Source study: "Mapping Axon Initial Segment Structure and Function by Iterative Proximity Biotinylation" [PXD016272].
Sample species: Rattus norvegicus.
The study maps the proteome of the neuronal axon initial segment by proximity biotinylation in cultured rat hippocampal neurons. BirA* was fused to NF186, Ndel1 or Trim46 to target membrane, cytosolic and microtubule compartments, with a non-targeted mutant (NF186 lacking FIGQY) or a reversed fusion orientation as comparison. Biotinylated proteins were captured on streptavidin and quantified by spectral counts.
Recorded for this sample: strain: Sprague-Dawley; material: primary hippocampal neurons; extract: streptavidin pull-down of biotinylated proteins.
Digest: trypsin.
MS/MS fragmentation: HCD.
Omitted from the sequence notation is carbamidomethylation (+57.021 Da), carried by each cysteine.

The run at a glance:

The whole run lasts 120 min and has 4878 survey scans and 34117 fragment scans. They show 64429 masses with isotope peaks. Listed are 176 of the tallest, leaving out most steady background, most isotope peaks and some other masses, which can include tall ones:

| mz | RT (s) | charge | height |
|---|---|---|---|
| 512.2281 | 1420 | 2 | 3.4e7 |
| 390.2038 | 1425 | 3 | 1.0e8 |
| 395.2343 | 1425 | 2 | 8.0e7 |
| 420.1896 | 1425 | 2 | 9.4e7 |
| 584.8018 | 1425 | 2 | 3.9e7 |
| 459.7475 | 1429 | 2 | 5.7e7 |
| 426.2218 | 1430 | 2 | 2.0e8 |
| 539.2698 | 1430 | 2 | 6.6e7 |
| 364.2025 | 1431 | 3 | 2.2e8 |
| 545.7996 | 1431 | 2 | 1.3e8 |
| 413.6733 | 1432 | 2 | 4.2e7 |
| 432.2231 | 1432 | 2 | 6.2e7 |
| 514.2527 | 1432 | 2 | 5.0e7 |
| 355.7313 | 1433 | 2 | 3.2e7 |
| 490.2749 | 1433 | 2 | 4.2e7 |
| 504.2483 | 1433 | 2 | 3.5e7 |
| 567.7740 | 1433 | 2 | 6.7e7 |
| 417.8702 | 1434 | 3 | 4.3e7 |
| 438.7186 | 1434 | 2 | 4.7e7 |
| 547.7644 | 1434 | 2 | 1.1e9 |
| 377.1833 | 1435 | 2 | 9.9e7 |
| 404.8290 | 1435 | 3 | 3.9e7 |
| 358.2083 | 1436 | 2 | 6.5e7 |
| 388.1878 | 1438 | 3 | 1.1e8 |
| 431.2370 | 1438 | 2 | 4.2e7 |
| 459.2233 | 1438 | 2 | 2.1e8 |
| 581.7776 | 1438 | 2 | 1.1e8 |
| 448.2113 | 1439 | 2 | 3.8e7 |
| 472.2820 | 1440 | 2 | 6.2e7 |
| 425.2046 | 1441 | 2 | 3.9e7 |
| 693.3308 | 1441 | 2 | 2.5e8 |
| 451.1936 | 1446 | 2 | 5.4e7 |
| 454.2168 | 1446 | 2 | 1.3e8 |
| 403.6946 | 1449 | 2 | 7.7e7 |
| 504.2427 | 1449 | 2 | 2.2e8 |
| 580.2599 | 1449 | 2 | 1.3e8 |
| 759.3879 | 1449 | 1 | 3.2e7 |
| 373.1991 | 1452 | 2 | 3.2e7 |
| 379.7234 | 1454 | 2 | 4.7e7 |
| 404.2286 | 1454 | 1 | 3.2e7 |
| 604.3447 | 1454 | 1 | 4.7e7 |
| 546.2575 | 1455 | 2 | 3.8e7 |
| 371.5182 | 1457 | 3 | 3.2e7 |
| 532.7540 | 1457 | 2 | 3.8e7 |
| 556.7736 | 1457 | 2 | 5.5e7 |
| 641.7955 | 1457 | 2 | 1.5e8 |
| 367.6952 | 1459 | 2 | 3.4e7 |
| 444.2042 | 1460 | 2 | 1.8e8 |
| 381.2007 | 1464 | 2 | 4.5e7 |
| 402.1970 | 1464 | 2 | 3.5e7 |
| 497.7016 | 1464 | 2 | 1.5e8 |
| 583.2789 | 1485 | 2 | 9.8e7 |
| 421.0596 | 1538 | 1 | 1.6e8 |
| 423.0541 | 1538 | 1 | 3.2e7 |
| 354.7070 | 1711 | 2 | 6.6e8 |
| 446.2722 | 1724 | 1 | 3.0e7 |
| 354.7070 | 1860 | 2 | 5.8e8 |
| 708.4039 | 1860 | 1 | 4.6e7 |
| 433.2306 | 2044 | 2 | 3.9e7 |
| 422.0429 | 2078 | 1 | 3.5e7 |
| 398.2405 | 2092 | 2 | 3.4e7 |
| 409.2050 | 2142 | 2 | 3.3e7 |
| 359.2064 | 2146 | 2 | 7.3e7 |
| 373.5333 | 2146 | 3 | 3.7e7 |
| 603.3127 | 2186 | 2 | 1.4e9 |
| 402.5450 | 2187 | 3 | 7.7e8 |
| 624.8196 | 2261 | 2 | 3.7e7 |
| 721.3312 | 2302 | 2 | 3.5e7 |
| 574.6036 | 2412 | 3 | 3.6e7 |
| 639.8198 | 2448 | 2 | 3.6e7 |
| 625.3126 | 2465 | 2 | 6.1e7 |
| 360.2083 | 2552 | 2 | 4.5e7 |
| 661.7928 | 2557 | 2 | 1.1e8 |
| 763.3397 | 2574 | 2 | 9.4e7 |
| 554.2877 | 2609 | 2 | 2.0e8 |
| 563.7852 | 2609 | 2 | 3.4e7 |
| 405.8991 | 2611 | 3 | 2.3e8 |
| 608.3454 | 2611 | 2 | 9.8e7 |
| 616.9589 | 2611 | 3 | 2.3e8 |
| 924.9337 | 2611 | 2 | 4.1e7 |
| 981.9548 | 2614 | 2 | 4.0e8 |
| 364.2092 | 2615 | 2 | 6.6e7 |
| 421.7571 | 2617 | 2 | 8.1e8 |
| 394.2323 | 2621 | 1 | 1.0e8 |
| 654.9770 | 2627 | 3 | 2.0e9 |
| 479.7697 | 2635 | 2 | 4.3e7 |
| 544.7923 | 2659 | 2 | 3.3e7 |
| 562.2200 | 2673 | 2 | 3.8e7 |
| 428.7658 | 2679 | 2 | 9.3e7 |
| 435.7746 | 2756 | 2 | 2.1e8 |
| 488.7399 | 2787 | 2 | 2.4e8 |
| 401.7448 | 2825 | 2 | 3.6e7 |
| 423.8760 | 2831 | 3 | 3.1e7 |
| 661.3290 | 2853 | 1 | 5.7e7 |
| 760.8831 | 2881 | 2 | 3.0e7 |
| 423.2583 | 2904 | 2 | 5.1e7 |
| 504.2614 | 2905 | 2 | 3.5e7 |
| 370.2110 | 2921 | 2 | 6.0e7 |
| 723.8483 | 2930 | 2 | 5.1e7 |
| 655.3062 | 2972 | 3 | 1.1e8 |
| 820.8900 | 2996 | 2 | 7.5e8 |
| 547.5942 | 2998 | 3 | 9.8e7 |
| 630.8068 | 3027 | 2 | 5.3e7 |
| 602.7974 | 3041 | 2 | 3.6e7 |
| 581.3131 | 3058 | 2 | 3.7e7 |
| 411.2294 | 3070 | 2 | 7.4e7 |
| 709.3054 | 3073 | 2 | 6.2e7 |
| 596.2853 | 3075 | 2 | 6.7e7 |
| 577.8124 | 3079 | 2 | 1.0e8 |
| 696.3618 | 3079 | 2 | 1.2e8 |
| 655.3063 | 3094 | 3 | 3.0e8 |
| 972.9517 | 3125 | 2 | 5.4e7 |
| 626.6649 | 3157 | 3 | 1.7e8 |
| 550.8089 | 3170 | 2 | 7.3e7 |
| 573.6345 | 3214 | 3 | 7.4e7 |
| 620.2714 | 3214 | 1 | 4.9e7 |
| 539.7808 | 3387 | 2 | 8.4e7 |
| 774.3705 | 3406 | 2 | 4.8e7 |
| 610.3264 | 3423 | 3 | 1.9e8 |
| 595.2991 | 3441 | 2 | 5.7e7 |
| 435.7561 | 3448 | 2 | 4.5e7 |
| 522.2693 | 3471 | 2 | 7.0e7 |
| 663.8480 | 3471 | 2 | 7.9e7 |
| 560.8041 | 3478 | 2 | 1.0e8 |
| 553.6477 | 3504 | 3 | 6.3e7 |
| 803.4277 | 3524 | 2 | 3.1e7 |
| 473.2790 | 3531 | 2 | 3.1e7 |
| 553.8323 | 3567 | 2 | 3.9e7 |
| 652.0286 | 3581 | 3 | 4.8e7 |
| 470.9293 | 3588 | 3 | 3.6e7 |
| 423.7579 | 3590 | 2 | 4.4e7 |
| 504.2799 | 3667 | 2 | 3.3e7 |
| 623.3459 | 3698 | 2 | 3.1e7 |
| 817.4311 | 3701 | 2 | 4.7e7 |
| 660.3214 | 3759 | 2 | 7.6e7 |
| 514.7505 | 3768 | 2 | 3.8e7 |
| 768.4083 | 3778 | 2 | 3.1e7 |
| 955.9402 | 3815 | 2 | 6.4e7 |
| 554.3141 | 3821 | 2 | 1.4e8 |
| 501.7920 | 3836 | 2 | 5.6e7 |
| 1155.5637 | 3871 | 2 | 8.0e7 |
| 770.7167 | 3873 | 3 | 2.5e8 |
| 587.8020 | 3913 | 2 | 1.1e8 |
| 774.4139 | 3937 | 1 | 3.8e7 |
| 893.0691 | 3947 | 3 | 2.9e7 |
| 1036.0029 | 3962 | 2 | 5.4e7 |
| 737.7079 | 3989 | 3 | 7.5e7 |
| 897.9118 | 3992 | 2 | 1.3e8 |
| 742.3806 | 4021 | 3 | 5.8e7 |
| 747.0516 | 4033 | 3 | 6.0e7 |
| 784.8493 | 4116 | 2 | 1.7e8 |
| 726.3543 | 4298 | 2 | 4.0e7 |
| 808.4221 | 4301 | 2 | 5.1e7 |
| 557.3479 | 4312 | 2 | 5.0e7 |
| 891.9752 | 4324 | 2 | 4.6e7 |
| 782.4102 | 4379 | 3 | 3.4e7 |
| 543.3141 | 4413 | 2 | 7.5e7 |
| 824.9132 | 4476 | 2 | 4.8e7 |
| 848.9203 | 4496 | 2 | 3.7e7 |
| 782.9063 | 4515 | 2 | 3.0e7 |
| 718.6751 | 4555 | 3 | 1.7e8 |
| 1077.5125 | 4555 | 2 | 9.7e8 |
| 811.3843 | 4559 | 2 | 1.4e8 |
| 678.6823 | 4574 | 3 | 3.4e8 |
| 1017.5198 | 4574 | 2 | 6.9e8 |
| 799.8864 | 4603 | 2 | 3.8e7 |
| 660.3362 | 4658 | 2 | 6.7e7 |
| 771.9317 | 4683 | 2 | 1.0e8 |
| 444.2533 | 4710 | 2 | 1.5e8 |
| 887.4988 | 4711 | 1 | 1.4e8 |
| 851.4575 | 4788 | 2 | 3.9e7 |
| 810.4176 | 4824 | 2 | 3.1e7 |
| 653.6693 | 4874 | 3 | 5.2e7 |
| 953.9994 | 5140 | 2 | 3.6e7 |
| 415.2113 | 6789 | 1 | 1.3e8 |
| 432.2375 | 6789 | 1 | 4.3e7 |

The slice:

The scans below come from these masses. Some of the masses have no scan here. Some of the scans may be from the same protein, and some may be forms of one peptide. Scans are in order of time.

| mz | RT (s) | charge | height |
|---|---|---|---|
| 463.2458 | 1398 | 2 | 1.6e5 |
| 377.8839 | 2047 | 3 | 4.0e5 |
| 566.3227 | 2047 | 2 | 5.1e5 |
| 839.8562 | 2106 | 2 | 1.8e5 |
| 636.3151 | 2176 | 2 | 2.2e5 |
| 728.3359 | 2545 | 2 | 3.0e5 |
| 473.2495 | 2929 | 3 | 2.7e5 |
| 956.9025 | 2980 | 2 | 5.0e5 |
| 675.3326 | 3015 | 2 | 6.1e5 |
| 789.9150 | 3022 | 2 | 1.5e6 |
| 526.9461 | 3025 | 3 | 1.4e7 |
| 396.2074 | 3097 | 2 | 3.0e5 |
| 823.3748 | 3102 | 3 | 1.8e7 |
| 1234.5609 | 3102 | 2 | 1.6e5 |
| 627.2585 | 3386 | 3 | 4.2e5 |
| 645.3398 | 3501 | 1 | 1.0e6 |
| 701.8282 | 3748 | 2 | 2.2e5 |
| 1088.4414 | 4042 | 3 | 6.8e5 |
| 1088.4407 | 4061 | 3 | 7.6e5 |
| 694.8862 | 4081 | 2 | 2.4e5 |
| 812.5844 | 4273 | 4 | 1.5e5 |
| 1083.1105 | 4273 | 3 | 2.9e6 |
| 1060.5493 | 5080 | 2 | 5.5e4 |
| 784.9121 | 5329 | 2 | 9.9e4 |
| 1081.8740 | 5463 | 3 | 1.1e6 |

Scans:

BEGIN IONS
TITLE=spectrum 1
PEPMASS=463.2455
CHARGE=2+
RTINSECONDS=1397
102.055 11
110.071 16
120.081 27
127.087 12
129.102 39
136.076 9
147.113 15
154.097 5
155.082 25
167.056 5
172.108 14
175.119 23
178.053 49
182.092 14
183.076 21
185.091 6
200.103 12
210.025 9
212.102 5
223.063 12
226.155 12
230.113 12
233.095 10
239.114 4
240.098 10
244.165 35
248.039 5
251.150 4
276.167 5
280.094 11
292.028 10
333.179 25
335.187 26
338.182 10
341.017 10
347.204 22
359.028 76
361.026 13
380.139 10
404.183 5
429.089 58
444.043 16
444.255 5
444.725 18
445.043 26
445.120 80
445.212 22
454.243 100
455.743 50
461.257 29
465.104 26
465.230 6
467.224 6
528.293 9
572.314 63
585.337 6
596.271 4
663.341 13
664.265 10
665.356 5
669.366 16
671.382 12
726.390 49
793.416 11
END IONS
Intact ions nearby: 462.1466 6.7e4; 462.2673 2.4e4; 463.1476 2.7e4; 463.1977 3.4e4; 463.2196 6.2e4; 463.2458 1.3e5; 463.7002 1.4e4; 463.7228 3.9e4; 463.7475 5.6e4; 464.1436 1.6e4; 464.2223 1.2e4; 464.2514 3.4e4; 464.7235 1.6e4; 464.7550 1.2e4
Matched peaks: a2 = 172.108 | y1 = 175.119 | b2-H2O = 182.092 | b2-NH3 = 183.076 | b2 = 200.103 | b3-H2O = 239.114 | b3-NH3 = 240.098 | y2 = 276.167 | y6^2+ = 335.187 | y3 = 347.204 | parent-H2O^2+ = 454.243 | y5 = 572.314 | y6 = 669.366 | y7 = 726.390
Leading candidate: QAGPPQATR
Confidence in the match: 0.99
Could also be: none in contention
From: Synapsin-1 (Syn1, P09951)

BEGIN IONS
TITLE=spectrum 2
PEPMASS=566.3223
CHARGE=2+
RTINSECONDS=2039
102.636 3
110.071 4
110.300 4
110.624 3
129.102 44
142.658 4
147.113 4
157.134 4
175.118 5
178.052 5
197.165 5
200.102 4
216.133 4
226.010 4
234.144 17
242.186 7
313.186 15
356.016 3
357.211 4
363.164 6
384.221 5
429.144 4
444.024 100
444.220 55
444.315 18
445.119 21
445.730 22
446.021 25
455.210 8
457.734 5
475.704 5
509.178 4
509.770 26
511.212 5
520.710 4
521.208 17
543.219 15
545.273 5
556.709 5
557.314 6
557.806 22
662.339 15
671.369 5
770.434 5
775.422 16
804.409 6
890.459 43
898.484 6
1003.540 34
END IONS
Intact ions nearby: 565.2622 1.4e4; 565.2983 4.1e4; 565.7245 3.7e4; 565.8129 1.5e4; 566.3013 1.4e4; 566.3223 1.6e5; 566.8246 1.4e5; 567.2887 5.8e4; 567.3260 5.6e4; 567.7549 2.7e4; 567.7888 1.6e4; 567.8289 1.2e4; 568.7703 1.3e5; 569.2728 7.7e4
Matched peaks: y1-H2O = 129.102 | y1 = 147.113 | y2-H2O = 216.133 | y2 = 234.144 | b2 = 242.186 | b3 = 357.211 | y8^2+ = 445.730 | parent-H2O^2+ = 557.314 | parent-NH3^2+ = 557.806 | y6 = 662.339 | b6 = 671.369 | b7 = 770.434 | y7 = 775.422 | y8 = 890.459 | b8 = 898.484 | y9 = 1003.540
Leading candidate: KLDLSNVQSK
Confidence in the match: 0.99
Could also be: none in contention
From: Microtubule-associated protein tau (Mapt, P19332)

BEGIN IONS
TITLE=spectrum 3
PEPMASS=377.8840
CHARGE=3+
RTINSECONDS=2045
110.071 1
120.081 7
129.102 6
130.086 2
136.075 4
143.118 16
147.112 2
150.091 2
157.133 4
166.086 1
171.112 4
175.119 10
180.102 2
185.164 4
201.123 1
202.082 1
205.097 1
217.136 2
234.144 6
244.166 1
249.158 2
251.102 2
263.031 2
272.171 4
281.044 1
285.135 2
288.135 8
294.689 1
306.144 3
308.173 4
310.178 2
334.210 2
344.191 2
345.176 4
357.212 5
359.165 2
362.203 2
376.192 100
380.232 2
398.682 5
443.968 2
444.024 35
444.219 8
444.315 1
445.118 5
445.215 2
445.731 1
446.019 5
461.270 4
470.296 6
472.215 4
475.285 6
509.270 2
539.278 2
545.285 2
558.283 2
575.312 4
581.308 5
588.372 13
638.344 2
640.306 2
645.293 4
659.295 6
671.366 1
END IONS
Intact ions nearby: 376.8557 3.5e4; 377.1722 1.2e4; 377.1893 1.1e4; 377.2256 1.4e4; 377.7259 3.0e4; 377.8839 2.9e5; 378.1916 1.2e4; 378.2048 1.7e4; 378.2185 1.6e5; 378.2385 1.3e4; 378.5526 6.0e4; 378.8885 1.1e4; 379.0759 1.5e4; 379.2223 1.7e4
The same neutral mass as scan 2, in a different charge state and at about the same time. Shared peaks include scan 2's b3, b6, y1, y2 and y8^2+.
Matched peaks: y1-H2O = 129.102 | y1-NH3 = 130.086 | y1 = 147.112 | y2 = 234.144 | y3-H2O = 344.191 | y3-NH3 = 345.176 | b3 = 357.212 | y3 = 362.203 | y8^2+ = 445.731 | y4 = 461.270 | b4 = 470.296 | y5-NH3 = 558.283 | y5 = 575.312 | b6 = 671.366
Leading candidate: KLDLSNVQSK
Confidence in the match: 0.90
Could also be: none in contention
From: Microtubule-associated protein tau (Mapt, P19332)

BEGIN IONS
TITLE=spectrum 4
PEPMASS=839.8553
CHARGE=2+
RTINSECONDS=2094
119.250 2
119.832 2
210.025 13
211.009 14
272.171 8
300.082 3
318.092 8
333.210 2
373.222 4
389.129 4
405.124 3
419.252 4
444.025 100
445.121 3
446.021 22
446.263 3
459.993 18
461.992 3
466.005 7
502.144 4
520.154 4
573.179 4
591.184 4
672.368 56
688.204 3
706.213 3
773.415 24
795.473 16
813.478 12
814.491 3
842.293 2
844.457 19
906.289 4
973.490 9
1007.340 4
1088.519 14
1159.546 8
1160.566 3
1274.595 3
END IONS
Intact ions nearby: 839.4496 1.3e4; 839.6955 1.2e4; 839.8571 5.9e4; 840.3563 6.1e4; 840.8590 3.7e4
Matched peaks: y2 = 272.171 | b3-H2O = 300.082 | b3 = 318.092 | y3 = 373.222 | int. DSDA = 389.129 | b4 = 405.124 | b5-H2O = 502.144 | b5 = 520.154 | b6-H2O = 573.179 | b6 = 591.184 | y6 = 672.368 | b7-H2O = 688.204 | b7 = 706.213 | y7 = 773.415 | y8 = 844.457 | b9 = 906.289 | y9 = 973.490 | b10 = 1007.340 | y10 = 1088.519 | y11 = 1159.546 | y12 = 1274.595
Leading candidate: DSDSDADEATPTTTPR
Confidence in the match: 0.99
Could also be: none in contention
From: H/ACA ribonucleoprotein complex subunit DKC1 (Dkc1, P40615)

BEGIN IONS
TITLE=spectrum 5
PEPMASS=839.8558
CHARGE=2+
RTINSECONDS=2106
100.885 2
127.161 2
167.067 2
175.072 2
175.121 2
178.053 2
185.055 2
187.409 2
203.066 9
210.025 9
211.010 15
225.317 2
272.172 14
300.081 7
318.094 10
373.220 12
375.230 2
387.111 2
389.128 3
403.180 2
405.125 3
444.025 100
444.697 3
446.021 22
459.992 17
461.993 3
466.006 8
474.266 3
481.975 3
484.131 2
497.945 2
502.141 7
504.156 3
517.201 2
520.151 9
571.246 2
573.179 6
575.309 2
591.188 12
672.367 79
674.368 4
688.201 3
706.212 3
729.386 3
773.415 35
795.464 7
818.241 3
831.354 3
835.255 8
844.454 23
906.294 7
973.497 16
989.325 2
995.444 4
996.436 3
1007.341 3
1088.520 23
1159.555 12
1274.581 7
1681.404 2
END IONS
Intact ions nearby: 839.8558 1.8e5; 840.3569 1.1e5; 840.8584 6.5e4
The same precursor as scan 4 and at about the same time. The peaks in common include that scan's y3, y6, y7, y8, y9, y10, y11 and y12.
Matched peaks: a2 = 175.072 | y1 = 175.121 | b2-H2O = 185.055 | b2 = 203.066 | y2 = 272.172 | b3-H2O = 300.081 | b3 = 318.094 | y3 = 373.220 | b4-H2O = 387.111 | int. DSDA = 389.128 | b4 = 405.125 | y4 = 474.266 | b5-H2O = 502.141 | b5 = 520.151 | b6-H2O = 573.179 | y5 = 575.309 | b6 = 591.188 | y6 = 672.367 | b7-H2O = 688.201 | b7 = 706.212 | y7 = 773.415 | b8 = 835.255 | y8 = 844.454 | b9 = 906.294 | y9 = 973.497 | b10-H2O = 989.325 | b10 = 1007.341 | y10 = 1088.520 | y11 = 1159.555 | y12 = 1274.581
Leading candidate: DSDSDADEATPTTTPR
Confidence in the match: 0.99
Could also be: none in contention
From: H/ACA ribonucleoprotein complex subunit DKC1 (Dkc1, P40615)

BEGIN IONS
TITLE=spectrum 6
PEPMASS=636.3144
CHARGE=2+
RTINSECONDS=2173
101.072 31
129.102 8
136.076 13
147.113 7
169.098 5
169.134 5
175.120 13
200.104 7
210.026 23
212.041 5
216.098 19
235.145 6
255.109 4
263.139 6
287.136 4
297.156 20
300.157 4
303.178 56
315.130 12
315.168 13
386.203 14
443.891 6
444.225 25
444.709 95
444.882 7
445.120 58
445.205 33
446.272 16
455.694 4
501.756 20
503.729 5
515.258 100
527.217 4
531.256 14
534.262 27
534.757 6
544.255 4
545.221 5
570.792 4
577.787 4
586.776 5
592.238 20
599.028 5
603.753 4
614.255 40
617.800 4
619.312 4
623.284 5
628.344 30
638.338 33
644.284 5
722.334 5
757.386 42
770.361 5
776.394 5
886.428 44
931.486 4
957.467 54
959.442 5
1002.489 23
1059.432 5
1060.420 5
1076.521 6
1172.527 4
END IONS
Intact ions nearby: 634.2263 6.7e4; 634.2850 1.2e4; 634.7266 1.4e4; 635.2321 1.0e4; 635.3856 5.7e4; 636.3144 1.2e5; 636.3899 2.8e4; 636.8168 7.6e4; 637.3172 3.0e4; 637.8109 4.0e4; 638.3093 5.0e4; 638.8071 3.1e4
Matched peaks: Q immonium = 101.072 | b2-H2O = 169.098 | y1 = 175.120 | int. QA = 200.104 | int. SQ = 216.098 | int. SQA = 287.136 | b3-H2O = 297.156 | y2 = 303.178 | b3 = 315.168 | b4 = 386.203 | y4 = 515.258 | y9-H2O^2+ = 534.262 | y9-NH3^2+ = 534.757 | y10^2+ = 586.776 | y5 = 628.344 | b6 = 644.284 | y7 = 886.428 | y8 = 957.467
Leading candidate: VSQAEEIPDQR
Confidence in the match: 0.99
Could also be: none in contention
From: Calmodulin-regulated spectrin-associated protein 1 (Camsap1, D3Z8E6)

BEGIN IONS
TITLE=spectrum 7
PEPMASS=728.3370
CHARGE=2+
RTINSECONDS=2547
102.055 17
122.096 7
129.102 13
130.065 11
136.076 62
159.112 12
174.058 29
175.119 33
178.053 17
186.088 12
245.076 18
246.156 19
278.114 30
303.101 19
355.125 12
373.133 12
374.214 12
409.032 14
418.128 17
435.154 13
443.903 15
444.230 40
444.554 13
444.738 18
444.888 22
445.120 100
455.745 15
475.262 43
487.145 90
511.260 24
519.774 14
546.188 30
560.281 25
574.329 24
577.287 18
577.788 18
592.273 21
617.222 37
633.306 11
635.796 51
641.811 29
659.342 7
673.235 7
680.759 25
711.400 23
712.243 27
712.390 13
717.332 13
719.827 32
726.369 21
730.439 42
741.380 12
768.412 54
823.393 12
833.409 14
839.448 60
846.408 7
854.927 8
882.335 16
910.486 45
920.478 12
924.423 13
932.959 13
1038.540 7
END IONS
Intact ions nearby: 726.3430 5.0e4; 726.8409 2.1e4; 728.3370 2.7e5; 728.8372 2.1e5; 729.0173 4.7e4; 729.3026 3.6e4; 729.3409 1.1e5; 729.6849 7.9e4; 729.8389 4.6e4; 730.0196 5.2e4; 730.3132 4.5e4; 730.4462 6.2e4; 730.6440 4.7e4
Matched peaks: E immonium = 102.055 | b1 = 174.058 | y1 = 175.119 | int. ED = 245.076 | y2 = 246.156 | b2 = 303.101 | int. EDQ-H2O = 355.125 | int. EDQ = 373.133 | y3 = 374.214 | b3 = 418.128 | y9^2+ = 455.745 | y4 = 475.262 | y10-NH3^2+ = 511.260 | y10^2+ = 519.774 | b4 = 546.188 | y5 = 574.329 | y11^2+ = 577.287 | y11^2+ M+1 = 577.788 | b5 = 617.222 | y12^2+ = 641.811 | parent-NH3^2+ = 719.827 | y7 = 768.412 | y8 = 839.448 | b8 = 882.335 | y9 = 910.486 | y10 = 1038.540
Leading candidate: (+42.01)-MEDQAAGHVTQAR
Confidence in the match: 0.99
Could also be: none in contention
From: a variant or close relative of Microtubule-associated protein tau (Mapt, P19332)

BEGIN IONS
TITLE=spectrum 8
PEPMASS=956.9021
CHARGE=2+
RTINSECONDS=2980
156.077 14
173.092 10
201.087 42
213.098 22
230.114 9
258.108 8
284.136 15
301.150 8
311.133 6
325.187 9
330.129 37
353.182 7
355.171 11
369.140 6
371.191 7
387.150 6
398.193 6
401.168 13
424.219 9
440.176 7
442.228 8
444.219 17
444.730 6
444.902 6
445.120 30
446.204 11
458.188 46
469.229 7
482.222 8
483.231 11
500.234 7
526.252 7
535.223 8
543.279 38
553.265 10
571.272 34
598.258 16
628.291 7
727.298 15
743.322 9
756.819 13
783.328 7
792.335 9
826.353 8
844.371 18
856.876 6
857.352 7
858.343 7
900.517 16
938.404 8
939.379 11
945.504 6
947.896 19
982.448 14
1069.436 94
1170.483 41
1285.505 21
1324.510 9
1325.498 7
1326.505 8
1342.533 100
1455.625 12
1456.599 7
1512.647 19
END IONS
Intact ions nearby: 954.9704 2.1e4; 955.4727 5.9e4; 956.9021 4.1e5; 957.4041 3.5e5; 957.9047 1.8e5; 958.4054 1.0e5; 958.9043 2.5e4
Matched peaks: y1 = 156.077 | a2 = 173.092 | b2 = 201.087 | y2 = 213.098 | int. EAG = 258.108 | y3 = 284.136 | b3 = 330.129 | y4 = 355.171 | int. EAGI = 371.191 | int. EEAG = 387.150 | b4 = 401.168 | b5-H2O = 440.176 | b5 = 458.188 | y5 = 483.231 | y10^2+ = 535.223 | a6 = 543.279 | b6-H2O = 553.265 | b6 = 571.272 | y6 = 598.258 | b7 = 628.291 | y7 = 727.298 | b8 = 743.322 | y15^2+ = 756.819 | y16^2+ = 792.335 | b9-H2O = 826.353 | b9 = 844.371 | y8 = 858.343 | parent-H2O^2+ = 947.896 | y10 = 1069.436 | y11 = 1170.483 | y12 = 1285.505 | y13-H2O = 1324.510 | y13-NH3 = 1325.498 | y13-NH3 M+1 = 1326.505 | y13 = 1342.533 | y14 = 1455.625 | y15 = 1512.647
Leading candidate: AEEAGIGDTPNMEDQAAGH
Confidence in the match: 0.99
Could also be: none in contention
From: Microtubule-associated protein tau (Mapt, P19332)

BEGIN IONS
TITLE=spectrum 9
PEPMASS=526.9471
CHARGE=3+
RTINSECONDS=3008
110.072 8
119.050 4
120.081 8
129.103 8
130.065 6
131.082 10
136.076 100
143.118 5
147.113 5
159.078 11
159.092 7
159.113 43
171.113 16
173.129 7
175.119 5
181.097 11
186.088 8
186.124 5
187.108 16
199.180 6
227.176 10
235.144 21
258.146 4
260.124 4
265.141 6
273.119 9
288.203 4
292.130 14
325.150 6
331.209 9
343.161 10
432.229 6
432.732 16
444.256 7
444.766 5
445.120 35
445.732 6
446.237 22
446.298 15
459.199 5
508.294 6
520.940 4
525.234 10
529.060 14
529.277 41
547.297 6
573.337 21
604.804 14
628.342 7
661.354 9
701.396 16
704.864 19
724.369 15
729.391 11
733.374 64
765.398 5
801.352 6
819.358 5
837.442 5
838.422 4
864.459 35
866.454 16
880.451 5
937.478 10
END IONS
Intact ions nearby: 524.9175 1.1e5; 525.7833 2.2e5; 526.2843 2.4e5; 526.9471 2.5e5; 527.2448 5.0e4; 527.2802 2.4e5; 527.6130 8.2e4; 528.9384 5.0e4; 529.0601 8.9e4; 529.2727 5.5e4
Matched peaks: H immonium = 110.072 | y1-H2O = 129.103 | y2^2+ = 131.082 | a2 = 143.118 | y1 = 147.113 | b2 = 171.113 | b3 = 258.146 | y6^2+ = 265.141 | int. LDN = 343.161 | parent-H2O^3+ = 520.940 | y6 = 529.277 | y11^2+ = 547.297 | y12^2+ = 604.804 | y7 = 628.342 | y13^2+ = 661.354 | y14^2+ = 704.864 | y15-H2O^2+ = 724.369 | y15^2+ = 733.374 | y8 = 765.398 | y9 = 866.454
Leading candidate: IGSLDNITHVPGGGNK
Confidence in the match: 0.99
Could also be: none in contention
From: Microtubule-associated protein tau (Mapt, P19332)

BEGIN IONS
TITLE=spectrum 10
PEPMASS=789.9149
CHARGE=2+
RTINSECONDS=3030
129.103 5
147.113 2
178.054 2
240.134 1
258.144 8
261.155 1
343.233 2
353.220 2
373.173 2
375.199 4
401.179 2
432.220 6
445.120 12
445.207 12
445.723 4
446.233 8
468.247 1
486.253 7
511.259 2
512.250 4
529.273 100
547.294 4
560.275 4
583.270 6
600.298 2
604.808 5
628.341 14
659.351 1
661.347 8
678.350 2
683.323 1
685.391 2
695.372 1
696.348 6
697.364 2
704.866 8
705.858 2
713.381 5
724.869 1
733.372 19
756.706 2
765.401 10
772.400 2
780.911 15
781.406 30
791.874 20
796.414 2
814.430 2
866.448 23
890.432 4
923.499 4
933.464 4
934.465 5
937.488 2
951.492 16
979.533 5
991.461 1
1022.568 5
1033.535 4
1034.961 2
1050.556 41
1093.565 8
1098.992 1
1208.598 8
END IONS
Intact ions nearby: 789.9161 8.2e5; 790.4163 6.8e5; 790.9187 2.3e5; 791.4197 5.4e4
Same neutral mass as scan 9, in a different charge state and at about the same time. Shared peaks include scan 9's y7, y8, y9, y11^2+, y12^2+, y13^2+, y14^2+ and y15^2+.
Matched peaks: y1-H2O = 129.103 | y1 = 147.113 | b3-H2O = 240.134 | b3 = 258.144 | y2 = 261.155 | b4-H2O = 353.220 | int. GSLD = 373.173 | y4 = 375.199 | y5 = 432.220 | b5-H2O = 468.247 | b5 = 486.253 | y6-NH3 = 512.250 | y6 = 529.273 | y11^2+ = 547.294 | b6-NH3 = 583.270 | b6 = 600.298 | y12^2+ = 604.808 | y7 = 628.341 | y13^2+ = 661.347 | a7 = 685.391 | b7-H2O = 695.372 | y14^2+ = 704.866 | b7 = 713.381 | y15^2+ = 733.372 | y8 = 765.401 | parent-H2O^2+ = 780.911 | parent-NH3^2+ = 781.406 | b8-H2O = 796.414 | b8 = 814.430 | y9 = 866.448 | a9 = 923.499 | b9-NH3 = 934.465 | b9 = 951.492 | y10 = 979.533 | a10 = 1022.568 | b10-NH3 = 1033.535 | b10 = 1050.556 | y11 = 1093.565 | y12 = 1208.598
Leading candidate: IGSLDNITHVPGGGNK
Confidence in the match: 0.99
Could also be: none in contention
From: Microtubule-associated protein tau (Mapt, P19332)

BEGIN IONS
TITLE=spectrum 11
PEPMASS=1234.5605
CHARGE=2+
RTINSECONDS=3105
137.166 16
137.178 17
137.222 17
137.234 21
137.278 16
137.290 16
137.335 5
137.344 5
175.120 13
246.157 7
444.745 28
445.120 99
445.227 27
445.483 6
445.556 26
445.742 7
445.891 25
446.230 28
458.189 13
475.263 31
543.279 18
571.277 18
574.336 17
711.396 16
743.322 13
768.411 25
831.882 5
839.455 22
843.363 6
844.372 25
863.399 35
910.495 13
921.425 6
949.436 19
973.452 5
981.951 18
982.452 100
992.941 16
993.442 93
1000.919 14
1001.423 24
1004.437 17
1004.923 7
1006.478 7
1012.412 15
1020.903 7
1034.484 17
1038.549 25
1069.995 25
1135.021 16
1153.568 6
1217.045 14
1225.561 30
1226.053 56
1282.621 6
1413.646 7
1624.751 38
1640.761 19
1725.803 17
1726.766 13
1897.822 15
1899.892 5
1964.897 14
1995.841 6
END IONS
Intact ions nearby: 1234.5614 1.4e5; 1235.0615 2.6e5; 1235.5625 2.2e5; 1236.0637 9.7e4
Compared with scan 8, the neutral mass is about 555.32 Da heavier. The peaks in common include scan 8's b5, b6, b8 and b9. Shifted by that mass: scan 8's y1 to 711.396 (y6 here), y2 to 768.411 (y7 here), y3 to 839.455 (y8 here), y4 to 910.495 (y9 here), y5 to 1038.549 (y10 here).
Matched peaks: y1 = 175.120 | y2 = 246.157 | b5 = 458.189 | y4 = 475.263 | a6 = 543.279 | b6 = 571.277 | y5 = 574.336 | y6 = 711.396 | b8 = 743.322 | y7 = 768.411 | y8 = 839.455 | b9 = 844.372 | y16^2+ = 863.399 | y9 = 910.495 | y18^2+ = 949.436 | y20^2+ = 1034.484 | y10 = 1038.549 | y21^2+ = 1069.995 | y11 = 1153.568 | parent-H2O^2+ = 1225.561 | parent-NH3^2+ = 1226.053 | y12 = 1282.621 | y13 = 1413.646 | y15 = 1624.751 | y16 = 1725.803 | y18 = 1897.822
Leading candidate: AEEAGIGDTPNMEDQAAGHVTQAR
Confidence in the match: 0.99
Could also be: none in contention
From: a variant or close relative of Microtubule-associated protein tau (Mapt, P19332)

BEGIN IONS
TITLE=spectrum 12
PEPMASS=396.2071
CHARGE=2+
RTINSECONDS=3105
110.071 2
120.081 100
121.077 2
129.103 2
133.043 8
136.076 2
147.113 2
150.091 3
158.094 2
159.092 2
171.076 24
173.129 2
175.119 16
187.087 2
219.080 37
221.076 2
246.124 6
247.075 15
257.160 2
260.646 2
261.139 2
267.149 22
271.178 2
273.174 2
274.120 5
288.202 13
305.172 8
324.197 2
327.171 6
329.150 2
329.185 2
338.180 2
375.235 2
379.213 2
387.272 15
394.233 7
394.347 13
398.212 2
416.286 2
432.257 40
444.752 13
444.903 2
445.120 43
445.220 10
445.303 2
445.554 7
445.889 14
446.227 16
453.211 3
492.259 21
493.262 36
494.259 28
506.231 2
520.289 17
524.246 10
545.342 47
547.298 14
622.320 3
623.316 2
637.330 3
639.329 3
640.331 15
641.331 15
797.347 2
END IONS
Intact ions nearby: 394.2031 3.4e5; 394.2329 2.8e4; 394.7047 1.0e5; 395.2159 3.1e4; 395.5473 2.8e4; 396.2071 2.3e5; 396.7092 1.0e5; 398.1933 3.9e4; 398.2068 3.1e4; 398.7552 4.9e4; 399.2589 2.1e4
Matched peaks: y1-NH3 = 158.094 | y1 = 175.119 | a2 = 219.080 | b2 = 247.075 | y2-NH3 = 271.178 | y5^2+ = 273.174 | y2 = 288.202 | y3 = 375.235 | y4 = 432.257 | y5 = 545.342
Leading candidate: DMLGSLR
Confidence in the match: 0.99
Could also be: none in contention
From: CDC42 effector protein (Rho GTPase binding) 4 (Predicted), isoform CRA_a (Cdc42ep4, A0A8I5Y758)

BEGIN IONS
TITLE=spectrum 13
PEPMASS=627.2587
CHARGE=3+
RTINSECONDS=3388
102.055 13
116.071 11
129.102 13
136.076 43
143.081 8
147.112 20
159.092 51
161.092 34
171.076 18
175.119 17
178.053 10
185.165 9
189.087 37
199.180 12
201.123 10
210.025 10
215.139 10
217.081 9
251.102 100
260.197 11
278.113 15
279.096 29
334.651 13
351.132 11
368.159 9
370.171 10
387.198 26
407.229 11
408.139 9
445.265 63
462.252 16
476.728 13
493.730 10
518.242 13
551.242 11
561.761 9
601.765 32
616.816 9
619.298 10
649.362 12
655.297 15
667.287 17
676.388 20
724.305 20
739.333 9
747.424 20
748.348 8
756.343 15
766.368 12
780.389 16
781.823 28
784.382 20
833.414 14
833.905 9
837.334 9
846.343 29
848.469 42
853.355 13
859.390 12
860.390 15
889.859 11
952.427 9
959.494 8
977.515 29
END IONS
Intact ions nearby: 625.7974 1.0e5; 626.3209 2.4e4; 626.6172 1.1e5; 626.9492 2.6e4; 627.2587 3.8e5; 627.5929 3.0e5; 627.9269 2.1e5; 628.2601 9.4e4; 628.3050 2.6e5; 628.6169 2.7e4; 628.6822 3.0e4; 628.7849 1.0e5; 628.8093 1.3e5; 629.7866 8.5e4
Matched peaks: E immonium = 102.055 | a2 = 161.092 | b2-H2O = 171.076 | y1 = 175.119 | b2 = 189.087 | y3-NH3 = 370.171 | y3 = 387.198 | y8^2+ = 493.730 | y4 = 518.242 | y9^2+ = 551.242 | y10^2+ = 601.765 | y5 = 655.297 | y11^2+ = 667.287 | y12^2+ = 724.305 | y6 = 756.343 | y13^2+ = 781.823 | y14-H2O^2+ = 837.334 | y14^2+ = 846.343 | y15^2+ = 889.859
Leading candidate: TSEDNMTDMVTHMPDR
Confidence in the match: 0.99
Could also be: none in contention
From: Rho GTPase activating protein 23 (Arhgap23, F1M2D4)

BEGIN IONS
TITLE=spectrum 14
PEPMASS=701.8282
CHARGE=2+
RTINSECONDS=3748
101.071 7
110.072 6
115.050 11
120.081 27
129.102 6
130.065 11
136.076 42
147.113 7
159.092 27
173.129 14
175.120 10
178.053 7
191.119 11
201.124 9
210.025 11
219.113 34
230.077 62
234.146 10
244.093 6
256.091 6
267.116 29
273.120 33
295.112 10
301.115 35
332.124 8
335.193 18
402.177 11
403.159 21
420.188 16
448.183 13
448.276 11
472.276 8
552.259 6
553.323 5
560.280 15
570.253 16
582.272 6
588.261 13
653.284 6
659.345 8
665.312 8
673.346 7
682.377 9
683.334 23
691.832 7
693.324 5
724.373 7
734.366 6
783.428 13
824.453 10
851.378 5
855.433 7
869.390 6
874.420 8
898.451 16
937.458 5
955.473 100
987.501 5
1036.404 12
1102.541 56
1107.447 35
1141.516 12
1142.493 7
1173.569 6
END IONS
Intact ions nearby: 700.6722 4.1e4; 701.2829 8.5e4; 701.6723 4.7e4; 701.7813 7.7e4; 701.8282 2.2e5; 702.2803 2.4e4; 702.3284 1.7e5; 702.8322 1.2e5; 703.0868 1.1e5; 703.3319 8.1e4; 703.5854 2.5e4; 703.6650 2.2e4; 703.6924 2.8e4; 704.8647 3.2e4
Matched peaks: b2 = 115.050 | F immonium = 120.081 | y1-H2O = 129.102 | y1 = 147.113 | int. AF-CO = 191.119 | int. AF = 219.113 | b3 = 230.077 | y2 = 234.146 | int. GDA = 244.093 | a4 = 273.120 | b4 = 301.115 | y3 = 335.193 | a5 = 420.188 | b5 = 448.183 | y4 = 448.276 | y6 = 682.377 | y7 = 783.428 | y8 = 898.451 | y9-H2O = 937.458 | y9 = 955.473 | y10 = 1102.541 | y11 = 1173.569
Leading candidate: GGDAFGDTSFLTSK
Confidence in the match: 0.99
Could also be: none in contention
From: CDC42 effector protein (Rho GTPase binding) 4 (Predicted), isoform CRA_a (Cdc42ep4, A0A8I5Y758)

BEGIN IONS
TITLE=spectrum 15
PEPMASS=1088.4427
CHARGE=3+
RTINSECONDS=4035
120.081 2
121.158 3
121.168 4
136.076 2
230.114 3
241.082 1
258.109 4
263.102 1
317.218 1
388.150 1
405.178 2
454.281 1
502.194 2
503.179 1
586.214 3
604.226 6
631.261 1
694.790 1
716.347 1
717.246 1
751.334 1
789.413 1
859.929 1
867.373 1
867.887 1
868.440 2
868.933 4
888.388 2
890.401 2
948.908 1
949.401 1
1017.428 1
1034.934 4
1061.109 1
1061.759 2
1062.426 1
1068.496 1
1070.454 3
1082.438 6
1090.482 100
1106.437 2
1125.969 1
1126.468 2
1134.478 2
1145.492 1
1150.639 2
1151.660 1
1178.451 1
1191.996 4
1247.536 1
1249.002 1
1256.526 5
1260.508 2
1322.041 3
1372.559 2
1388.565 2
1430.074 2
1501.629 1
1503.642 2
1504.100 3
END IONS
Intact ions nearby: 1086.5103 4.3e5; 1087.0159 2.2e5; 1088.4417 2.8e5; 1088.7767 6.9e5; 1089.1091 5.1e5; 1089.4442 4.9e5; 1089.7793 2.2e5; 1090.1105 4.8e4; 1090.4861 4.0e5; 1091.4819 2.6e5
Matched peaks: F immonium = 120.081 | Y immonium = 136.076 | a2 = 230.114 | b2-NH3 = 241.082 | b2 = 258.109 | y3 = 317.218 | b3-NH3 = 388.150 | b3 = 405.178 | y4 = 454.281 | b4-H2O = 502.194 | b4-NH3 = 503.179 | b5-NH3 = 604.226 | y12^2+ = 694.790 | y6 = 716.347 | y13^2+ = 751.334 | y15^2+ = 867.373 | y8 = 888.388 | y16^2+ = 948.908 | y16^2+ M+1 = 949.401 | y9 = 1017.428 | y18^2+ = 1034.934 | y19^2+ = 1070.454 | parent-H2O^3+ = 1082.438 | y20-NH3^2+ = 1125.969 | y20-NH3^2+ M+1 = 1126.468 | y20^2+ = 1134.478 | y10 = 1145.492 | y21^2+ = 1191.996 | y22^2+ = 1256.526 | y11 = 1260.508 | y23^2+ = 1322.041 | y24^2+ = 1372.559 | y12 = 1388.565 | y25^2+ = 1430.074
Leading candidate: QEFDTMEDQAGDYTMLQDQEGDM(+15.99)DHGLK
Confidence in the match: 0.99
Could also be: none in contention
From: Microtubule-associated protein tau (Mapt, P19332)

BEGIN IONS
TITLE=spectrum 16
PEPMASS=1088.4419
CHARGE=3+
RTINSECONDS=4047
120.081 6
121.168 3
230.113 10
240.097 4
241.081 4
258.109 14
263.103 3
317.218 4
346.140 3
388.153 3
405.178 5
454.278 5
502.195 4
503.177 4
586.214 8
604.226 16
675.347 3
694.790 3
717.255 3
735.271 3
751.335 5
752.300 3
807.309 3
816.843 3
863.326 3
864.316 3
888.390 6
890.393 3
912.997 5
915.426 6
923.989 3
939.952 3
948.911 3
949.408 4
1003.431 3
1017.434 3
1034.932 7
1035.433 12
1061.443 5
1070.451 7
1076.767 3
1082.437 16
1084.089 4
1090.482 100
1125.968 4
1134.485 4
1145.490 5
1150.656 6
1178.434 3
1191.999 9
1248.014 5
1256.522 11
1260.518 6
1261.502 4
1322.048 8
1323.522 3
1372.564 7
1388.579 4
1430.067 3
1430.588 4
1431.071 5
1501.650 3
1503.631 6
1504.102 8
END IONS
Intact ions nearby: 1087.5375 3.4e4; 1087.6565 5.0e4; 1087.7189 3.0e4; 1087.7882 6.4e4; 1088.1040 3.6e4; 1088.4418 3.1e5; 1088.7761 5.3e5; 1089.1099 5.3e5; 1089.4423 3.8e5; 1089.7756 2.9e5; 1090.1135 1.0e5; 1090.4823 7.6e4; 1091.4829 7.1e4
The same precursor as scan 15 and at about the same time. The peaks in common include that scan's y18^2+, y19^2+, y20^2+, y21^2+, y22^2+, y23^2+, y24^2+ and y25^2+.
Matched peaks: F immonium = 120.081 | a2 = 230.113 | b2-H2O = 240.097 | b2-NH3 = 241.081 | b2 = 258.109 | int. FD = 263.103 | y3 = 317.218 | b3-NH3 = 388.153 | b3 = 405.178 | y4 = 454.278 | b4-H2O = 502.195 | b4-NH3 = 503.177 | b5-NH3 = 604.226 | y12^2+ = 694.790 | b6-NH3 = 735.271 | y13^2+ = 751.335 | b6 = 752.300 | b7-H2O = 863.326 | b7-NH3 = 864.316 | y8 = 888.390 | y16^2+ = 948.911 | y16^2+ M+1 = 949.408 | y9 = 1017.434 | y18^2+ = 1034.932 | y18^2+ M+1 = 1035.433 | y19-H2O^2+ = 1061.443 | y19^2+ = 1070.451 | parent-H2O^3+ = 1082.437 | y20-NH3^2+ = 1125.968 | y20^2+ = 1134.485 | y10 = 1145.490 | b10-NH3 = 1178.434 | y21^2+ = 1191.999 | y22-NH3^2+ = 1248.014 | y22^2+ = 1256.522 | y11 = 1260.518 | y23^2+ = 1322.048 | y24^2+ = 1372.564 | y12 = 1388.579 | y25^2+ = 1430.067 | y13 = 1501.650
Leading candidate: QEFDTMEDQAGDYTMLQDQEGDM(+15.99)DHGLK
Confidence in the match: 0.99
Could also be: none in contention
From: Microtubule-associated protein tau (Mapt, P19332)

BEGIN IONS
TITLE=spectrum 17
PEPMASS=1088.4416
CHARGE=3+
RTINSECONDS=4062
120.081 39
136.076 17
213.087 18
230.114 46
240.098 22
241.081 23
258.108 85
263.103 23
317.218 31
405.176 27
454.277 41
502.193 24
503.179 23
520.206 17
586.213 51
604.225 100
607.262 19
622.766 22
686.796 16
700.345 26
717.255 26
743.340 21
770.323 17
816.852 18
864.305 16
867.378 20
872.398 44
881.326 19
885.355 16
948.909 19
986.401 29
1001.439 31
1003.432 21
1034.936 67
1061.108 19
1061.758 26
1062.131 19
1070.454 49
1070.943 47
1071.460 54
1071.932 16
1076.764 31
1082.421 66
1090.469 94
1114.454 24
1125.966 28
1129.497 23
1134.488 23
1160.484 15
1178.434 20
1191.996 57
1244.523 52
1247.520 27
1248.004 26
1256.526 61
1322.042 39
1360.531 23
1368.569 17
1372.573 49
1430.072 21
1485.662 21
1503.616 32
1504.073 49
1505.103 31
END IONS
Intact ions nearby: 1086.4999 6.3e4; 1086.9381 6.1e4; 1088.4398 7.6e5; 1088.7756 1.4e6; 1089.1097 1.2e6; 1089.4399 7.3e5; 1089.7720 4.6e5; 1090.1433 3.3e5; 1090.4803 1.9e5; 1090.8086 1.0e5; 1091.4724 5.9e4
The same precursor as scan 16 and at about the same time. A modification may sit on another residue here, which would move the fragments between the two sites. Shared peaks include that scan's y16^2+, y18^2+, y19^2+, y20^2+, y21^2+, y22^2+, y23^2+ and y25^2+.
Matched peaks: F immonium = 120.081 | Y immonium = 136.076 | a2 = 230.114 | b2-H2O = 240.098 | b2-NH3 = 241.081 | b2 = 258.108 | int. FD = 263.103 | y3 = 317.218 | b3 = 405.176 | y4 = 454.277 | b4-H2O = 502.193 | b4-NH3 = 503.179 | b4 = 520.206 | b5-NH3 = 604.225 | y11^2+ = 622.766 | y12^2+ = 686.796 | y6 = 700.345 | y13^2+ = 743.340 | y14^2+ = 816.852 | b7-NH3 = 864.305 | y15^2+ = 867.378 | y8 = 872.398 | b7 = 881.326 | y16^2+ = 948.909 | y9 = 1001.439 | y18^2+ = 1034.936 | y19^2+ = 1070.454 | y20-NH3^2+ = 1125.966 | y10 = 1129.497 | y20^2+ = 1134.488 | b10-NH3 = 1178.434 | y21^2+ = 1191.996 | y11 = 1244.523 | y22-H2O^2+ = 1247.520 | y22-NH3^2+ = 1248.004 | y22^2+ = 1256.526 | y23^2+ = 1322.042 | y12 = 1372.573 | y25^2+ = 1430.072 | y13 = 1485.662 | y26^2+ = 1503.616
Leading candidate: QEFDTMEDQAGDYTM(+15.99)LQDQEGDMDHGLK
Confidence in the match: 0.99
Could also be: none in contention
From: Microtubule-associated protein tau (Mapt, P19332)

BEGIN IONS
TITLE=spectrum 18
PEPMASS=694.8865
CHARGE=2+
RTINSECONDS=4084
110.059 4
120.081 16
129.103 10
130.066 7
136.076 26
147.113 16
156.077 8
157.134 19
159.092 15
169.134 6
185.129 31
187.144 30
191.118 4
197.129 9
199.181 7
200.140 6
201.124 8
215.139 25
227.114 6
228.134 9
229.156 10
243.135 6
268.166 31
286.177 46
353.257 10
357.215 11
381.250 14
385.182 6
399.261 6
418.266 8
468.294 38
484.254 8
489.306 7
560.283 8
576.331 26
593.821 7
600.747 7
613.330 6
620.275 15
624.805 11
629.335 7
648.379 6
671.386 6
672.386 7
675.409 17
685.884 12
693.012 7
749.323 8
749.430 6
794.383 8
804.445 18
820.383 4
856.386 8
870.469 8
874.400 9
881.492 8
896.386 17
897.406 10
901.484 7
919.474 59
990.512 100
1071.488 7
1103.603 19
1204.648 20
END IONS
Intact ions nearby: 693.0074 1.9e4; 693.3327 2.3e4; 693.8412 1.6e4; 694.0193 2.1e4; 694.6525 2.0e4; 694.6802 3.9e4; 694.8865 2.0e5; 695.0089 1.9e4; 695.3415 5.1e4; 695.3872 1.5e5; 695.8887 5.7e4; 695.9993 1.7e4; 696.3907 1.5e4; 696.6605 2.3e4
Matched peaks: y1-H2O = 129.103 | y1 = 147.113 | a2 = 157.134 | b2 = 185.129 | int. TL-CO = 187.144 | int. TL-H2O = 197.129 | y2-H2O = 200.140 | y2-NH3 = 201.124 | int. TL = 215.139 | b3-H2O = 268.166 | b3 = 286.177 | int. ATLA = 357.215 | b4-H2O = 381.250 | b4 = 399.261 | y4 = 418.266 | y5 = 489.306 | y6 = 576.331 | y12-H2O^2+ = 593.821 | y13-H2O^2+ = 629.335 | y7 = 675.409 | parent-H2O^2+ = 685.884 | y8 = 804.445 | y9 = 919.474 | y10 = 990.512 | y11 = 1103.603 | y12 = 1204.648
Leading candidate: LATLADEVSASLAK
Confidence in the match: 0.99
Could also be: none in contention
From: Microtubule-associated protein tau (Mapt, P19332)

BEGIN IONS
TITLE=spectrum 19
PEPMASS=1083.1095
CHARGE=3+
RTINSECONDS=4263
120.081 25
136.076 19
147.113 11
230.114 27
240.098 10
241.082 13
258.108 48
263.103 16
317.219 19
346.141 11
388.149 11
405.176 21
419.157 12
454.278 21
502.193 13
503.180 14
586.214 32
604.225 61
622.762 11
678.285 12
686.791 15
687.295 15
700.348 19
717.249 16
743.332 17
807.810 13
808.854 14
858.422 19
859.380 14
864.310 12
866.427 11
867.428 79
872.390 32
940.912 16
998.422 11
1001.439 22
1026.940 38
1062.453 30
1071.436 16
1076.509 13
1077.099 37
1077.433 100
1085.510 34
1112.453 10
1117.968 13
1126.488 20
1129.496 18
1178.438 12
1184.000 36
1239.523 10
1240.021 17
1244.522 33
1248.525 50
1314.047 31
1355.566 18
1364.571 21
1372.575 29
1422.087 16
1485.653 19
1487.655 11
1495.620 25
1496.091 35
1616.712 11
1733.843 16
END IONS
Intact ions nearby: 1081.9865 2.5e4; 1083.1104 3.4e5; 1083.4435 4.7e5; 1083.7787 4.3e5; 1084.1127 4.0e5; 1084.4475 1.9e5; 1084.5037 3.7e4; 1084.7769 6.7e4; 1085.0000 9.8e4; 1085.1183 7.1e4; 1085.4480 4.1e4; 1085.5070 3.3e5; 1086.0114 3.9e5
Relative to scan 17, this peptide measures about 16.00 Da lighter. Shared peaks include that scan's y9, y10, y11, y11^2+, y12, y12^2+, y13 and y13^2+. Shifted by that mass, divided by the ion's charge: scan 17's y14^2+ to 808.854, y15^2+ to 859.380, y16^2+ to 940.912, y18^2+ to 1026.940, y19^2+ to 1062.453.
Matched peaks: F immonium = 120.081 | Y immonium = 136.076 | y1 = 147.113 | a2 = 230.114 | b2-H2O = 240.098 | b2-NH3 = 241.082 | b2 = 258.108 | int. FD = 263.103 | y3 = 317.219 | b3-NH3 = 388.149 | b3 = 405.176 | y4 = 454.278 | b4-H2O = 502.193 | b4-NH3 = 503.180 | b5-NH3 = 604.225 | y11^2+ = 622.762 | y12-NH3^2+ = 678.285 | y12^2+ = 686.791 | y12^2+ M+1 = 687.295 | y6 = 700.348 | y13^2+ = 743.332 | y14^2+ = 808.854 | y15^2+ = 859.380 | b7-NH3 = 864.310 | y8 = 872.390 | y16^2+ = 940.912 | y17^2+ = 998.422 | y9 = 1001.439 | y18^2+ = 1026.940 | y19^2+ = 1062.453 | parent-H2O^3+ = 1077.099 | parent-NH3^3+ = 1077.433 | y10-NH3 = 1112.453 | y20-NH3^2+ = 1117.968 | y20^2+ = 1126.488 | y10 = 1129.496 | b10-NH3 = 1178.438 | y21^2+ = 1184.000 | y22-H2O^2+ = 1239.523 | y22-NH3^2+ = 1240.021 | y11 = 1244.522 | y22^2+ = 1248.525 | y23^2+ = 1314.047 | y12-NH3 = 1355.566 | y24^2+ = 1364.571 | y12 = 1372.575 | y25^2+ = 1422.087 | y13 = 1485.653 | y26^2+ = 1495.620 | y14 = 1616.712
Leading candidate: QEFDTMEDQAGDYTMLQDQEGDMDHGLK
Confidence in the match: 0.99
Could also be: none in contention
From: Microtubule-associated protein tau (Mapt, P19332)

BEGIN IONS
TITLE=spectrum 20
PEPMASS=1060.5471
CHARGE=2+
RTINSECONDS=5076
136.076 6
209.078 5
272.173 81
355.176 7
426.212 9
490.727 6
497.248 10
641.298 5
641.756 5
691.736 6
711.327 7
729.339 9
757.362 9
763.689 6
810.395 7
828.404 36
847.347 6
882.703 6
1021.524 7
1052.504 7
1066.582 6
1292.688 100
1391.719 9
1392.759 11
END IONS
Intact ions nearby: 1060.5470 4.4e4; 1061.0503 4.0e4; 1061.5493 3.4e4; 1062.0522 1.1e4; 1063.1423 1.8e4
Matched peaks: y2 = 272.173 | int. PAW = 355.176 | b4 = 426.212 | b5 = 497.248 | b7-H2O = 711.327 | b7 = 729.339 | b8-H2O = 810.395 | b8 = 828.404 | y10 = 1066.582 | y12 = 1292.688
Leading candidate: APAWATMVPEPISALPTDPR
Confidence in the match: 0.90
Could also be: none in contention
From: Rho GTPase activating protein 23 (Arhgap23, F1M2D4)

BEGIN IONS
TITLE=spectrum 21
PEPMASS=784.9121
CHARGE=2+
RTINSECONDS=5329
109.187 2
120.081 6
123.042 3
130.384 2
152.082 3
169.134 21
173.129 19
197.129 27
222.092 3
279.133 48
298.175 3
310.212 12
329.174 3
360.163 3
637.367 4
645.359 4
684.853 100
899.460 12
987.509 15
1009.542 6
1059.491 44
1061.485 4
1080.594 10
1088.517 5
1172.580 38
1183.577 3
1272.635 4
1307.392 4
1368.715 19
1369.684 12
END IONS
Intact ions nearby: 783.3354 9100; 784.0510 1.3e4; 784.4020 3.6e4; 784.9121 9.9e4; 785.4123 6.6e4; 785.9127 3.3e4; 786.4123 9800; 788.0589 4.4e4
Matched peaks: F immonium = 120.081 | int. PV-CO = 169.134 | a2 = 173.129 | int. PV = 197.129 | b3 = 298.175 | int. IPV = 310.212 | y5 = 637.367 | y11^2+ = 684.853 | y7 = 899.460 | y8 = 1059.491 | y9 = 1172.580 | y11 = 1368.715
Leading candidate: SIPVICDFYSLVR
Confidence in the match: 0.99
Could also be: none in contention
From: Inactive hydroxysteroid dehydrogenase-like protein 1 (Hsdl1, Q4V8B7)

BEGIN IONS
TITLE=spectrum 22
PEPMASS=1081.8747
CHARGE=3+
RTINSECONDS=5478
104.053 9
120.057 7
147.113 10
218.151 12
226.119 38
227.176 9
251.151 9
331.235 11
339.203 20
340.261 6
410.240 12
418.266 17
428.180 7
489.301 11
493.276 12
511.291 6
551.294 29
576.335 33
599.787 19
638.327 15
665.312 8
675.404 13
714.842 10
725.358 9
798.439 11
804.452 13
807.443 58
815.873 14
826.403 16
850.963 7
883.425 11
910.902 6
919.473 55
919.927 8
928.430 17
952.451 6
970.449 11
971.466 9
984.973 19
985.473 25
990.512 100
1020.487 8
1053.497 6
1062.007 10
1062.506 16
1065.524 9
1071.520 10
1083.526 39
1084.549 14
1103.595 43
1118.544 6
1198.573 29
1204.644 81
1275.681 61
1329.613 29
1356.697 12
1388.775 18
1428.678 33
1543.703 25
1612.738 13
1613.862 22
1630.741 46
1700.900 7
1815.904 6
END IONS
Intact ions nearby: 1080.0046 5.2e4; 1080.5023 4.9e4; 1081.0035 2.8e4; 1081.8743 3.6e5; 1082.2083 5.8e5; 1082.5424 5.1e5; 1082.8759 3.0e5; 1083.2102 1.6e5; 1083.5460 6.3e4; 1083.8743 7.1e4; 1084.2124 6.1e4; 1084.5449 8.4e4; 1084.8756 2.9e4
Compared with scan 18, this peptide measures about 1854.84 Da heavier. Shared peaks include scan 18's y5, y6, y7, y8, y9, y10, y11 and y12.
Matched peaks: M immonium = 104.053 | y1 = 147.113 | y2 = 218.151 | int. PQ = 226.119 | b2 = 251.151 | y3 = 331.235 | int. PQL = 339.203 | int. PQLA = 410.240 | y4 = 418.266 | int. DSPQ = 428.180 | y5 = 489.301 | int. PQLAT = 511.291 | b5 = 551.294 | y6 = 576.335 | b12^2+ = 599.787 | b6 = 638.327 | b13^2+ = 665.312 | y7 = 675.404 | b14^2+ = 714.842 | b7 = 725.358 | y16-H2O^2+ = 798.439 | y8 = 804.452 | y16^2+ = 807.443 | b16^2+ = 815.873 | b8 = 826.403 | y17^2+ = 850.963 | b9 = 883.425 | y9 = 919.473 | b18-NH3^2+ = 919.927 | b18^2+ = 928.430 | b10-H2O = 952.451 | b10 = 970.449 | b19^2+ = 984.973 | b19^2+ M+1 = 985.473 | y10 = 990.512 | b20^2+ = 1020.487 | b21-H2O^2+ = 1062.007 | b21-NH3^2+ = 1062.506 | b11-H2O = 1065.524 | y11 = 1103.595 | b22-H2O^2+ = 1118.544 | b12 = 1198.573 | y12 = 1204.644 | y13 = 1275.681 | b13 = 1329.613 | y14 = 1388.775 | b14 = 1428.678 | b15 = 1543.703 | b16-H2O = 1612.738 | y16 = 1613.862 | b16 = 1630.741 | y17 = 1700.900
Leading candidate: HLSNVSSTGSIDMVDSPQLATLADEVSASLAK
Confidence in the match: 0.99
Could also be: none in contention
From: Microtubule-associated protein tau (Mapt, P19332)

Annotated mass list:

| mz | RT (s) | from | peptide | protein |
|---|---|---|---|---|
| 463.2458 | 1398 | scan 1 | QAGPPQATR | Syn1 |
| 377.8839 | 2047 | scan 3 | KLDLSNVQSK | Mapt |
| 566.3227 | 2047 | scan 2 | KLDLSNVQSK | Mapt |
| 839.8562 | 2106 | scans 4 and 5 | DSDSDADEATPTTTPR | Dkc1 |
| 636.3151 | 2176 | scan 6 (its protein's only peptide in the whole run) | VSQAEEIPDQR | Camsap1 (rests on one peptide) |
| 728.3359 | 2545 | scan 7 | (+42.01)-MEDQAAGHVTQAR | a variant or close relative of Mapt |
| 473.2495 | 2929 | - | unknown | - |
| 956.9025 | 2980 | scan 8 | AEEAGIGDTPNMEDQAAGH | Mapt |
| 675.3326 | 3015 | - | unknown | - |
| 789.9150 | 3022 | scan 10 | IGSLDNITHVPGGGNK | Mapt |
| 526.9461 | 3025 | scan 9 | IGSLDNITHVPGGGNK | Mapt |
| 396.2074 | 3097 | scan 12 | DMLGSLR | Cdc42ep4 |
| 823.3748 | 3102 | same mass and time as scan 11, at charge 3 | AEEAGIGDTPNMEDQAAGHVTQAR | a variant or close relative of Mapt |
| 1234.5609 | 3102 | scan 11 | AEEAGIGDTPNMEDQAAGHVTQAR | a variant or close relative of Mapt |
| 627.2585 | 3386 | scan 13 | TSEDNMTDMVTHMPDR | Arhgap23 |
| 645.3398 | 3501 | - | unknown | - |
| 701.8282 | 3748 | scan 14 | GGDAFGDTSFLTSK | Cdc42ep4 |
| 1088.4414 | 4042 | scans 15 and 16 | QEFDTMEDQAGDYTMLQDQEGDM(+15.99)DHGLK | Mapt |
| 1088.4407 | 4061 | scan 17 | QEFDTMEDQAGDYTM(+15.99)LQDQEGDMDHGLK | Mapt |
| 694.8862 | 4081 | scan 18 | LATLADEVSASLAK | Mapt |
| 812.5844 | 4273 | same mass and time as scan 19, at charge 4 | QEFDTMEDQAGDYTMLQDQEGDMDHGLK | Mapt |
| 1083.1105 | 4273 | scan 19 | QEFDTMEDQAGDYTMLQDQEGDMDHGLK | Mapt |
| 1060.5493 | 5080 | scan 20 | APAWATMVPEPISALPTDPR | Arhgap23 |
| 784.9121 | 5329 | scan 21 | SIPVICDFYSLVR | Hsdl1 |
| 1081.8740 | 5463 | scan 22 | HLSNVSSTGSIDMVDSPQLATLADEVSASLAK | Mapt |

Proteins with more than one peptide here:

- Scans 2, 3, 7, 8, 9, 10, 11, 15, 16, 17, 18, 19 and 22: 8 peptides of Microtubule-associated protein tau (Mapt, P19332) or of its close relatives.
- Scans 12 and 14: 2 peptides of CDC42 effector protein (Rho GTPase binding) 4 (Predicted), isoform CRA_a (Cdc42ep4, A0A8I5Y758). These scans cover residues 43-56 and 99-105 of its 350 residues.
- Scans 13 and 20: 2 peptides of Rho GTPase activating protein 23 (Arhgap23, F1M2D4). These scans cover residues 230-249 and 1094-1109 of its 1505 residues.